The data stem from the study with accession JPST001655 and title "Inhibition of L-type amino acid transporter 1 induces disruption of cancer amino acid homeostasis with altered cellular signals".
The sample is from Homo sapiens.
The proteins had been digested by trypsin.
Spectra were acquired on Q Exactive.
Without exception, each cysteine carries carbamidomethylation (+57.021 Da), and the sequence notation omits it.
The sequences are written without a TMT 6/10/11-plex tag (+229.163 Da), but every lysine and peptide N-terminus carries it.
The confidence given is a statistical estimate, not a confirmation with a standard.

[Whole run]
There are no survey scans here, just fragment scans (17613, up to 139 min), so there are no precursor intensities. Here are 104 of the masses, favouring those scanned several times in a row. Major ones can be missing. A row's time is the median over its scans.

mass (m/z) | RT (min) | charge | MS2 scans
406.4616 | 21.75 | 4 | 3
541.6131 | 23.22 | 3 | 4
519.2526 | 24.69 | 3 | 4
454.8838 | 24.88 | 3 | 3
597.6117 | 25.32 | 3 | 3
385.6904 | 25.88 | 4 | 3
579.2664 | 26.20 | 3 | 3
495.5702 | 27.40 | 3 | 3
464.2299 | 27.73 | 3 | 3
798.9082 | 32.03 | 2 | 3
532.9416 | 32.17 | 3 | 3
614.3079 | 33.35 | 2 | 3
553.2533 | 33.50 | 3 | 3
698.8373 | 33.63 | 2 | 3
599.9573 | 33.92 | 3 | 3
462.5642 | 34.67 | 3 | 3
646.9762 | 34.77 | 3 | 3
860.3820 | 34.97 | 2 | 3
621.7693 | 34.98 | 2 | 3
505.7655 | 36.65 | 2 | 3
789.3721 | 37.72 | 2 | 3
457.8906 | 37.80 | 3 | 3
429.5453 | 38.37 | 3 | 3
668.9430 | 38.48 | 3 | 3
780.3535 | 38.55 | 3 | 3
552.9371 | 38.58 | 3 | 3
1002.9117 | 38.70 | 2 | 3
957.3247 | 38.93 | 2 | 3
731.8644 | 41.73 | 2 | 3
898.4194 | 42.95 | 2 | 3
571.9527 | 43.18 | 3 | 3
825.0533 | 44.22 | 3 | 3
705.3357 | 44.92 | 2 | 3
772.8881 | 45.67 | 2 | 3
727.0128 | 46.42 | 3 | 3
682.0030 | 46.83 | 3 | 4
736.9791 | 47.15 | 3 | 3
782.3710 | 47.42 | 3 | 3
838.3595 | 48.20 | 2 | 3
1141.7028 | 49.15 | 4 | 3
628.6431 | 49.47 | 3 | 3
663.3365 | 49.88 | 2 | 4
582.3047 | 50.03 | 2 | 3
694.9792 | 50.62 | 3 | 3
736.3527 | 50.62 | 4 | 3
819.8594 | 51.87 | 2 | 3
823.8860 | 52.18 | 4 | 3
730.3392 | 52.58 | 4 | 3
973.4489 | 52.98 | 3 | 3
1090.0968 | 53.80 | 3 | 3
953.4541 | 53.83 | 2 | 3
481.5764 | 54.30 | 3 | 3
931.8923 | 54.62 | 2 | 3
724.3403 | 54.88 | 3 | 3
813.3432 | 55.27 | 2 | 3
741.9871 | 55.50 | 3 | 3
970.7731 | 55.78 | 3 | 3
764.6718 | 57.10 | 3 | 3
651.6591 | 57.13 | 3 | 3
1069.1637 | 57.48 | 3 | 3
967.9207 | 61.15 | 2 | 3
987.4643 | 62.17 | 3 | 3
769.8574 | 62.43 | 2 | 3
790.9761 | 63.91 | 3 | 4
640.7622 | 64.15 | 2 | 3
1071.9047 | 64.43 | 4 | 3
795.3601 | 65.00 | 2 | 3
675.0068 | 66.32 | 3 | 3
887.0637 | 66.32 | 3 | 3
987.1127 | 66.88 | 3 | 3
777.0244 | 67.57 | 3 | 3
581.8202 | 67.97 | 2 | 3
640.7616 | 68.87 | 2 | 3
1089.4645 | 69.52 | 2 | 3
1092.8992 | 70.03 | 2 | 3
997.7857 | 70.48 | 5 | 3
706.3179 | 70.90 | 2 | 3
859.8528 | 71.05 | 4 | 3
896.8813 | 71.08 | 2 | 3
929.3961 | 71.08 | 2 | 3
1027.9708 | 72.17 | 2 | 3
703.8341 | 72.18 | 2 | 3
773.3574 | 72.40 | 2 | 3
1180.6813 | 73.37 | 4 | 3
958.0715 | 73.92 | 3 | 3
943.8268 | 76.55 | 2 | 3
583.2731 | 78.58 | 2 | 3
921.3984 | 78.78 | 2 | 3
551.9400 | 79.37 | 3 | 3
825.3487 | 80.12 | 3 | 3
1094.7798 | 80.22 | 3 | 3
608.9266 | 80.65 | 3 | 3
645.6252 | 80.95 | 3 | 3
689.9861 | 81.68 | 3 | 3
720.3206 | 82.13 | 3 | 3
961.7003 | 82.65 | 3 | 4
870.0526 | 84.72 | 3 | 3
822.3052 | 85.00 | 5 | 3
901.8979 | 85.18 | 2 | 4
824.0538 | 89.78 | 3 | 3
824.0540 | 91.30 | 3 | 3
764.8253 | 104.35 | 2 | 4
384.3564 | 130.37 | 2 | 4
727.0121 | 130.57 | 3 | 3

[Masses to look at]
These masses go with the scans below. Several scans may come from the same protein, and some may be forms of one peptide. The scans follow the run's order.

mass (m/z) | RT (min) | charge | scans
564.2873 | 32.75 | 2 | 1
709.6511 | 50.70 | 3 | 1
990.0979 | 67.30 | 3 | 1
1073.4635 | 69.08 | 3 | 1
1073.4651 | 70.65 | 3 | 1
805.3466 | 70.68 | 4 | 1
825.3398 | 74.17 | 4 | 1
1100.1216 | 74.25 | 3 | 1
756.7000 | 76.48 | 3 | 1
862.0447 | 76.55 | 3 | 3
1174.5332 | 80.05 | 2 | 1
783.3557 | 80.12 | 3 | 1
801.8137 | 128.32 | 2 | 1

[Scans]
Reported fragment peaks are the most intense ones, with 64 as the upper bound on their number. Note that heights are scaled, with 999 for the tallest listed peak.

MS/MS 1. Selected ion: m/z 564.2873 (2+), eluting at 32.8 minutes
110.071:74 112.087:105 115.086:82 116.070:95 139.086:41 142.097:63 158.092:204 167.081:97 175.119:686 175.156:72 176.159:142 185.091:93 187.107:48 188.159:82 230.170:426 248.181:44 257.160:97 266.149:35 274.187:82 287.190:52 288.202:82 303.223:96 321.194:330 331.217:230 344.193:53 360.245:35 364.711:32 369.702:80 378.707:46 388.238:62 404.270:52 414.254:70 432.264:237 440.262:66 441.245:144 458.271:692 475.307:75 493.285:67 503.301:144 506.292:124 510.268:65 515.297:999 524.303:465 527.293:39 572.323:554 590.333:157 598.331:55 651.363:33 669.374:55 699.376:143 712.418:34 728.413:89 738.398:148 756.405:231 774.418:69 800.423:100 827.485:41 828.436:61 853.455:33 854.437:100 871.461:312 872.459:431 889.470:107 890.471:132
Candidates: {"TTAS(ph)PSVR": 0.99}
Labelled peaks:
175.12 y_1 +R
274.19 y_2 +V
458.27 y_4 +PS
331.22 b_1 +T
432.26 b_2 +T
503.30 b_3 +A
158.09 y_1-NH3
257.16 y_2-NH3
344.19 y_3-NH3
440.26 y_4-H2O
441.25 y_4-NH3
527.29 y_5-H3PO4
598.33 y_6-H3PO4
699.38 y_7-H3PO4
414.25 b_2-H2O
572.32 b_4-H3PO4
669.37 b_5-H3PO4
756.41 b_6-H3PO4
303.22 a_1
404.27 a_2
475.31 a_3
515.30 parent-H3PO4++
167.08 PS-H2O internal
185.09 PS internal
187.11 SV internal
112.09 immonium R-NH3
230.17 cleaved tag

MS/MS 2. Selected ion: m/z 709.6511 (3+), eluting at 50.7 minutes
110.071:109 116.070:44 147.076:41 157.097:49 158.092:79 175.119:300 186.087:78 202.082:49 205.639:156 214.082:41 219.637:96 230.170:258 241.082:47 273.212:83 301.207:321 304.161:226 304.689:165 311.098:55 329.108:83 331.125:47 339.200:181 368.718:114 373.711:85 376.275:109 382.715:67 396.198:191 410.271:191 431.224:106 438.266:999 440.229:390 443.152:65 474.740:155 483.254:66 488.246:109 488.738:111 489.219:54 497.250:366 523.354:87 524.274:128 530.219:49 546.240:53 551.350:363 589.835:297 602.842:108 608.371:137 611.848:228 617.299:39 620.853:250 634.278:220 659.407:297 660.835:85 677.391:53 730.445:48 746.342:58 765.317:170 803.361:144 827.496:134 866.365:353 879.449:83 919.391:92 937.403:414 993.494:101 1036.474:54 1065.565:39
Candidates: {"AHLGS(ph)SDNVATMSNEER": 0.90, "AHLGSS(ph)DNVATMSNEER": 0.10}
Labelled peaks, assuming the first:
175.12 y_1 +R
304.16 y_2 +E
634.28 y_5 +SNE
765.32 y_6 +M
866.37 y_7 +T
937.40 y_8 +A
1036.47 y_9 +V
301.21 b_1 +A
438.27 b_2 +H
219.64 b_2++
551.35 b_3 +L
608.37 b_4 +G
304.69 b_4++
489.22 b_7++ +S(ph)SD
546.24 b_8++ +N
158.09 y_1-NH3
530.22 y_4-NH3
919.39 y_8-H2O
677.39 b_5-H3PO4
339.20 b_5-H3PO4++
382.72 b_6-H3PO4++
879.45 b_7-H3PO4
440.23 b_7-H3PO4++
993.49 b_8-H3PO4
497.25 b_8-H3PO4++
273.21 a_1
410.27 a_2
523.35 a_3
202.08 SN internal
331.13 SNE internal
110.07 immonium H
230.17 cleaved tag

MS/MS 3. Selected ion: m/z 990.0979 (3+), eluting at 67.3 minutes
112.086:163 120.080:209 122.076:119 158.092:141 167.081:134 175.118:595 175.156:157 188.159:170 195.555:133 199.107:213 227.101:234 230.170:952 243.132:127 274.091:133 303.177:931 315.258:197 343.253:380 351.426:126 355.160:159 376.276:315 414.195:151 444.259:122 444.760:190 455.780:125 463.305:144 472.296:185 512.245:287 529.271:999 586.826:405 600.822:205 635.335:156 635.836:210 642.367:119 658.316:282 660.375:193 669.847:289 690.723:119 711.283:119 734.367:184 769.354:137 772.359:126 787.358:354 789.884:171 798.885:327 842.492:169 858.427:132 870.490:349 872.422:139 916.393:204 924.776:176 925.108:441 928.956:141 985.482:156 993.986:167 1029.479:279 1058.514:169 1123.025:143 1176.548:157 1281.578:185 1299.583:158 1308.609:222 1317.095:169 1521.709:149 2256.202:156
Candidates: {"LESTARPSES(ph)S(ph)EEFLEEEPEQR": 0.95}
Labelled peaks:
175.12 y_1 +R
303.18 y_2 +Q
529.27 y_4 +PE
658.32 y_5 +E
787.36 y_6 +E
916.39 y_7 +E
1029.48 y_8 +L
1176.55 y_9 +F
343.25 b_1 +L
472.30 b_2 +E
660.38 b_4 +ST
444.26 b_6++ +AR
600.82 b_9++ +PSE
158.09 y_1-NH3
512.25 y_4-NH3
642.37 b_4-H2O
870.49 b_6-NH3
635.34 b_10-H3PO4++
315.26 a_1
199.11 EP-CO internal
227.10 EP internal
243.13 LE internal
355.16 PEQ internal
112.09 immonium R-NH3
120.08 immonium F
230.17 cleaved tag
635.84 b_10-H3PO4++ M+1

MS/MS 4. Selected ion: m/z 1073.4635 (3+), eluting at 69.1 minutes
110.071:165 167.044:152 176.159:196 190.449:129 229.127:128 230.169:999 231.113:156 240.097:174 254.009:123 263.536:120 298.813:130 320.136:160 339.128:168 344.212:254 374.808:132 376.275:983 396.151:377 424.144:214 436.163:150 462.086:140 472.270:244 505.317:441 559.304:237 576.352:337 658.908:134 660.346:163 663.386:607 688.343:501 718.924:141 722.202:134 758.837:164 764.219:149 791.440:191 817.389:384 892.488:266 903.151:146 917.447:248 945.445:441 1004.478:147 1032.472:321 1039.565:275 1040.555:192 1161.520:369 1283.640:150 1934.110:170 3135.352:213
Candidates: {"NQSEEQSEAS(ph)S(ph)EQLDQFTQSAEK": 0.99}
Labelled peaks:
376.28 y_1 +K
505.32 y_2 +E
576.35 y_3 +A
663.39 y_4 +S
791.44 y_5 +Q
892.49 y_6 +T
1039.57 y_7 +F
344.21 b_1 +N
472.27 b_2 +Q
559.30 b_3 +S
688.34 b_4 +E
817.39 b_5 +E
945.45 b_6 +Q
1032.47 b_7 +S
1161.52 b_8 +E
660.35 a_4
917.45 a_6
1004.48 a_7
230.17 cleaved tag

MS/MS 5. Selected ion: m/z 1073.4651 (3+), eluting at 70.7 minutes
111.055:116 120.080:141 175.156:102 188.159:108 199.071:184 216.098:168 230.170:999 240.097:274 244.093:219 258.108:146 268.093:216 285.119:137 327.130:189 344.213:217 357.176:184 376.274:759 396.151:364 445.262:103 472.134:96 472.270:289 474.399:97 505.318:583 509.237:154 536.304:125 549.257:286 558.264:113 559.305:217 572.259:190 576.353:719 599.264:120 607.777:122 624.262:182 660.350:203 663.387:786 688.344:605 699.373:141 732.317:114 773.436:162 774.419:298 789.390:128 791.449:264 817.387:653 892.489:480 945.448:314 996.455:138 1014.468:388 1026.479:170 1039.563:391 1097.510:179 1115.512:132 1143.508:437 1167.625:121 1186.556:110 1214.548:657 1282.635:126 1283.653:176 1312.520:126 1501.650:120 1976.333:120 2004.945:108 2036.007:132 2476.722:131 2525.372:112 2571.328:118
The same precursor as scan 4, but 2 min later. A modification may sit on another residue here, which would move the fragments between the two sites. The peaks in common include that scan's b_6, y_1, y_2, y_3, y_4, y_5, y_6 and y_7.
Candidates: {"NQSEEQS(ph)EASS(ph)EQLDQFTQSAEK": 0.80, "NQSEEQS(ph)EAS(ph)SEQLDQFTQSAEK": 0.20}
Labelled peaks, assuming the first:
376.27 y_1 +K
505.32 y_2 +E
576.35 y_3 +A
663.39 y_4 +S
791.45 y_5 +Q
892.49 y_6 +T
1039.56 y_7 +F
1167.63 y_8 +Q
1282.64 y_9 +D
344.21 b_1 +N
472.27 b_2 +Q
559.31 b_3 +S
688.34 b_4 +E
817.39 b_5 +E
945.45 b_6 +Q
1312.52 b_9 +S(ph)EA
773.44 y_5-H2O
774.42 y_5-NH3
1014.47 b_7-H3PO4
1143.51 b_8-H3PO4
1214.55 b_9-H3PO4
660.35 a_4
789.39 a_5
216.10 QS internal
240.10 EQ-H2O internal
244.09 DQ internal
258.11 EQ internal
357.18 QLD internal
120.08 immonium F
230.17 cleaved tag

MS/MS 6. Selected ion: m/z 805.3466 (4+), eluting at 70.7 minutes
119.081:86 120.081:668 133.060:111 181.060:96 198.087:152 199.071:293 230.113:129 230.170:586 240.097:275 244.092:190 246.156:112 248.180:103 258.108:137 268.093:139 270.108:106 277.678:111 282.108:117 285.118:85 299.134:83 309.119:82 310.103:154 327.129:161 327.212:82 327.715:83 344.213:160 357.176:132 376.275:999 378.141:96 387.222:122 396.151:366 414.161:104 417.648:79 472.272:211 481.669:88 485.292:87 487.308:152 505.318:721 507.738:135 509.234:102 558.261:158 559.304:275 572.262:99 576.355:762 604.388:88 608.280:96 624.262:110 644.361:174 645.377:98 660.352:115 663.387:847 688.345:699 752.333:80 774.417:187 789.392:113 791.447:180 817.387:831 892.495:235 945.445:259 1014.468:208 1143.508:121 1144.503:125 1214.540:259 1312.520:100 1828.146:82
Same neutral mass as scan 4, at another charge, but 2 min later. A modification may sit on another residue here, which would move the fragments between the two sites. Shared peaks include scan 4's b_5, b_6, y_1, y_2, y_3, y_4, y_5 and y_6.
Candidates: {"NQSEEQS(ph)EASS(ph)EQLDQFTQSAEK": 0.60, "NQSEEQS(ph)EAS(ph)SEQLDQFTQSAEK": 0.30}
Labelled peaks, assuming the first:
376.28 y_1 +K
505.32 y_2 +E
576.36 y_3 +A
663.39 y_4 +S
791.45 y_5 +Q
892.50 y_6 +T
344.21 b_1 +N
472.27 b_2 +Q
559.30 b_3 +S
688.35 b_4 +E
817.39 b_5 +E
945.45 b_6 +Q
1312.52 b_9 +S(ph)EA
487.31 y_2-H2O
645.38 y_4-H2O
774.42 y_5-NH3
387.22 y_5-H2O++
1014.47 b_7-H3PO4
1143.51 b_8-H3PO4
1214.54 b_9-H3PO4
660.35 a_4
789.39 a_5
230.11 TQ internal
240.10 EQ-H2O internal
244.09 DQ internal
258.11 EQ internal
357.18 QLD internal
120.08 immonium F
230.17 cleaved tag
1144.50 b_8-H3PO4 M+1

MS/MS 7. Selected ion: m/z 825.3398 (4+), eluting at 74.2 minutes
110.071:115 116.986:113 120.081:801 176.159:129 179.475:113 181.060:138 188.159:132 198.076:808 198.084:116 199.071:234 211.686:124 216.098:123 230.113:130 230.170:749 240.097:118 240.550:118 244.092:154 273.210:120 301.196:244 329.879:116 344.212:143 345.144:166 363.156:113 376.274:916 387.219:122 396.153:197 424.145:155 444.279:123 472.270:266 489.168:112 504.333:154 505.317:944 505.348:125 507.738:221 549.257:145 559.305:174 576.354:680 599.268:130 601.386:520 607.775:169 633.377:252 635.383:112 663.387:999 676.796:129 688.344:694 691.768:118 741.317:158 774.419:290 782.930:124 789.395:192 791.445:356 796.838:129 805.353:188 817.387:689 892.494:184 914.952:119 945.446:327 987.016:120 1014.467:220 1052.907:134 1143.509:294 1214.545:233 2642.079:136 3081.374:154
Relative to scan 4, the neutral mass is about 79.96 Da heavier. Recurring here: scan 4's b_5, b_6, y_1, y_2, y_3, y_4, y_5 and y_6.
Candidates: {"NQSEEQS(ph)EAS(ph)S(ph)EQLDQFTQSAEK": 0.98}
Labelled peaks:
376.27 y_1 +K
505.32 y_2 +E
576.35 y_3 +A
663.39 y_4 +S
791.45 y_5 +Q
892.49 y_6 +T
344.21 b_1 +N
472.27 b_2 +Q
559.31 b_3 +S
688.34 b_4 +E
817.39 b_5 +E
945.45 b_6 +Q
774.42 y_5-NH3
387.22 y_5-H2O++
2642.08 y_20-H3PO4
1014.47 b_7-H3PO4
1143.51 b_8-H3PO4
1214.55 b_9-H3PO4
444.28 a_2
789.40 a_5
216.10 QS internal
230.11 TQ internal
244.09 DQ internal
120.08 immonium F
230.17 cleaved tag

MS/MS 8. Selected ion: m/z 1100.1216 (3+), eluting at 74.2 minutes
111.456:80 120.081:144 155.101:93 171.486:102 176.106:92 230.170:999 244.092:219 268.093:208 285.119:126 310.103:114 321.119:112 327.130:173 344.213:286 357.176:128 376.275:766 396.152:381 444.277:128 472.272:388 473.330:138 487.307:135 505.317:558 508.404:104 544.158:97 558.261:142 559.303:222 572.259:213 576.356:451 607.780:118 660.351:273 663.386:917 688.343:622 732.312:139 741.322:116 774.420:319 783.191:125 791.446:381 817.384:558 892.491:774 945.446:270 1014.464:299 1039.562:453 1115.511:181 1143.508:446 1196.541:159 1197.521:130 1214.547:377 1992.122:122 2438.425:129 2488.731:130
Same neutral mass as scan 7, at another charge and at about the same time. Recurring here: that scan's b_5, b_6, y_1, y_2, y_3, y_4, y_5 and y_6.
Candidates: {"NQSEEQS(ph)EAS(ph)S(ph)EQLDQFTQSAEK": 0.99}
Labelled peaks:
376.28 y_1 +K
505.32 y_2 +E
576.36 y_3 +A
663.39 y_4 +S
791.45 y_5 +Q
892.49 y_6 +T
1039.56 y_7 +F
344.21 b_1 +N
472.27 b_2 +Q
559.30 b_3 +S
688.34 b_4 +E
817.38 b_5 +E
945.45 b_6 +Q
487.31 y_2-H2O
774.42 y_5-NH3
1014.46 b_7-H3PO4
1143.51 b_8-H3PO4
1214.55 b_9-H3PO4
444.28 a_2
660.35 a_4
244.09 DQ internal
357.18 QLD internal
120.08 immonium F
230.17 cleaved tag

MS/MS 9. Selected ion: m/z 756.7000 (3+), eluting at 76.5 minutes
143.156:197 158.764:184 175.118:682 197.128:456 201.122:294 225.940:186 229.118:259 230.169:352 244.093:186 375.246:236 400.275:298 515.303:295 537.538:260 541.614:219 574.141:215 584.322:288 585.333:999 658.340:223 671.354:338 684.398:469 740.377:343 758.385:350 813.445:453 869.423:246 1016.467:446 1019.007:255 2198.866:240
Candidates: {"AVDS(ph)SSEEIEVEVPVVDR": 0.55, "AVDSSS(ph)EEIEVEVPVVDR": 0.20, "AVDSS(ph)SEEIEVEVPVVDR": 0.20}
Labelled peaks, assuming the first:
175.12 y_1 +R
585.33 y_5
684.40 y_6 +V
813.45 y_7 +E
400.28 b_2 +AV
515.30 b_3 +D
584.32 b_4-H3PO4
671.35 b_5-H3PO4
758.39 b_6-H3PO4
1016.47 b_8-H3PO4
197.13 VP internal
201.12 EV-CO internal
229.12 EV internal
230.17 cleaved tag

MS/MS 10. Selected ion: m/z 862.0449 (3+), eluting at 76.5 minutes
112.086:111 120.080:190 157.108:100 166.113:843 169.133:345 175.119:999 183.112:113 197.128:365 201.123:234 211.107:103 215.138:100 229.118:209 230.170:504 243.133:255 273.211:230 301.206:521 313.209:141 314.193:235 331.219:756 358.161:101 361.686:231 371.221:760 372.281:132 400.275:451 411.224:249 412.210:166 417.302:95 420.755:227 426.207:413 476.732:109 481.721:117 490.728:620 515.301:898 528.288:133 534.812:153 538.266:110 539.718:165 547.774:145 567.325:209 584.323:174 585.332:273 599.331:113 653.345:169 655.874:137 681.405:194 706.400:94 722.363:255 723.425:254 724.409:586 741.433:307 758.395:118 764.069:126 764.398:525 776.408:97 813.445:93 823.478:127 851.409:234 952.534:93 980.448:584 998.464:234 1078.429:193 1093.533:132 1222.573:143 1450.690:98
Candidates: {"AVDS(ph)S(ph)S(ph)EEIEVEVPVVDRR": 0.98}
Labelled peaks:
175.12 y_1 +R
331.22 y_2 +R
166.11 y_2++
741.43 y_6
371.22 y_6++
420.76 y_7++ +V
534.81 y_9++ +VE
599.33 y_10++ +E
655.87 y_11++ +I
301.21 b_1 +A
400.28 b_2 +V
515.30 b_3 +D
157.11 y_1-H2O
313.21 y_2-H2O
314.19 y_2-NH3
528.29 y_4-NH3
723.43 y_6-H2O
724.41 y_6-NH3
823.48 y_7-NH3
776.41 y_13-NH3++
584.32 b_4-H3PO4
273.21 a_1
372.28 a_2
169.13 VP-CO internal
197.13 VP internal
201.12 EV-CO internal
211.11 EV-H2O internal
215.14 EI-CO internal
229.12 EV internal
243.13 EI internal
358.16 EVE internal
411.22 PVVD internal
567.33 PVVDR internal
112.09 immonium R-NH3
230.17 cleaved tag

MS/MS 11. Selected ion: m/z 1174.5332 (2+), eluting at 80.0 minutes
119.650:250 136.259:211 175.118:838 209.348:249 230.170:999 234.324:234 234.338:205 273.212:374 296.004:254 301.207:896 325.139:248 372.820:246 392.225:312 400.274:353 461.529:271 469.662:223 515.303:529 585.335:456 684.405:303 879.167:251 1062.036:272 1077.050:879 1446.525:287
Candidates: {"AVDS(ph)S(ph)SEEIEVEVPVVDR": 0.30, "AVDSS(ph)S(ph)EEIEVEVPVVDR": 0.30, "AVDS(ph)SS(ph)EEIEVEVPVVDR": 0.25}
Labelled peaks, assuming the first:
175.12 y_1 +R
585.34 y_5
684.41 y_6 +V
301.21 b_1 +A
400.27 b_2 +V
515.30 b_3 +D
273.21 a_1
230.17 cleaved tag

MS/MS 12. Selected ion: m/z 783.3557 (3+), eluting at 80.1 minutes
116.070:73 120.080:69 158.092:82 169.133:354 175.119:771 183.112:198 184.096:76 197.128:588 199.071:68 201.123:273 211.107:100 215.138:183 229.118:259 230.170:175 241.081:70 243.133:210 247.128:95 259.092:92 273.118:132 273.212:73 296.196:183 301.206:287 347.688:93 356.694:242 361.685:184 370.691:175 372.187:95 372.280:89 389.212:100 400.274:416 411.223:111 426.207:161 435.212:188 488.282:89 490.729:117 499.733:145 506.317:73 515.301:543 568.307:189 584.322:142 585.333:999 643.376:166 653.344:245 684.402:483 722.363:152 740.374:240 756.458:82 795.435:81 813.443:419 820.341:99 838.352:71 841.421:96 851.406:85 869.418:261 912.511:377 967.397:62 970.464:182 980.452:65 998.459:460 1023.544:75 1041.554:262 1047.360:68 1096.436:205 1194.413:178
Compared with scan 10, this peptide measures about 236.07 Da lighter. Shared peaks include scan 10's b_1, b_2, b_3 and y_1.
Candidates: {"AVDS(ph)S(ph)SEEIEVEVPVVDR": 0.65, "AVDS(ph)SS(ph)EEIEVEVPVVDR": 0.20, "AVDSS(ph)S(ph)EEIEVEVPVVDR": 0.10}
Labelled peaks, assuming the first:
175.12 y_1 +R
389.21 y_3 +VD
488.28 y_4 +V
585.33 y_5 +P
684.40 y_6 +V
813.44 y_7 +E
912.51 y_8 +V
1041.55 y_9 +E
301.21 b_1 +A
400.27 b_2 +V
515.30 b_3 +D
1194.41 b_8
158.09 y_1-NH3
273.12 y_2-NH3
372.19 y_3-NH3
568.31 y_5-NH3
795.44 y_7-H2O
1023.54 y_9-H2O
584.32 b_4-H3PO4
838.35 b_6-H3PO4
967.40 b_7-H3PO4
1047.36 b_7-H2O
1096.44 b_8-H3PO4
273.21 a_1
372.28 a_2
169.13 VP-CO internal
197.13 VP internal
201.12 EV-CO internal
211.11 EV-H2O internal
215.14 EI-CO internal
229.12 EV internal
241.08 EE-H2O internal
243.13 EI internal
259.09 EE internal
296.20 VPV internal
411.22 PVVD internal
230.17 cleaved tag

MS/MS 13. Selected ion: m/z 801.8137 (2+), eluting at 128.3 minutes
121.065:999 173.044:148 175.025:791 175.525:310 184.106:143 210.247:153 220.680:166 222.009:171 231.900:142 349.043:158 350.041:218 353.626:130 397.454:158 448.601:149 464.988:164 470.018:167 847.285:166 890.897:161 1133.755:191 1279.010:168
Candidates: unidentified

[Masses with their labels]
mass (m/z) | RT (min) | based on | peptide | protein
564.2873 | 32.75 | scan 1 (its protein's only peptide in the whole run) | TTAS(ph)PSVR | RABGAP1 (rests on one peptide)
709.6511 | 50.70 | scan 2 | AHLGS(ph)SDNVATMSNEER (site uncertain) | FAM169A
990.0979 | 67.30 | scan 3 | LESTARPSES(ph)S(ph)EEFLEEEPEQR | FAM169A
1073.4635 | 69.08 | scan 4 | NQSEEQSEAS(ph)S(ph)EQLDQFTQSAEK | FAM169A
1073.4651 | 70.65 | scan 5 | NQSEEQS(ph)EASS(ph)EQLDQFTQSAEK (site uncertain) | FAM169A
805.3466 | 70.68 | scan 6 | NQSEEQS(ph)EASS(ph)EQLDQFTQSAEK (site uncertain) | FAM169A
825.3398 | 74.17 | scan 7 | NQSEEQS(ph)EAS(ph)S(ph)EQLDQFTQSAEK | FAM169A
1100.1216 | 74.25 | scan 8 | NQSEEQS(ph)EAS(ph)S(ph)EQLDQFTQSAEK | FAM169A
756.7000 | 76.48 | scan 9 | AVDS(ph)SSEEIEVEVPVVDR (site uncertain) | FAM169A
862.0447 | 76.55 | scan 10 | AVDS(ph)S(ph)S(ph)EEIEVEVPVVDRR | FAM169A
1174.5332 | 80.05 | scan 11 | AVDS(ph)S(ph)SEEIEVEVPVVDR (site uncertain) | FAM169A
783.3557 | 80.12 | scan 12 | AVDS(ph)S(ph)SEEIEVEVPVVDR (site uncertain) | FAM169A
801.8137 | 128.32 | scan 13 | not assigned | -

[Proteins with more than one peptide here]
- Scans 2, 3, 4, 5, 6, 7, 8, 9, 10, 11 and 12: 5 peptides of Soluble lamin-associated protein of 75 kDa (FAM169A, Q9Y6X4). These scans cover residues 369-390, 522-538 and 609-650 of its 670 residues.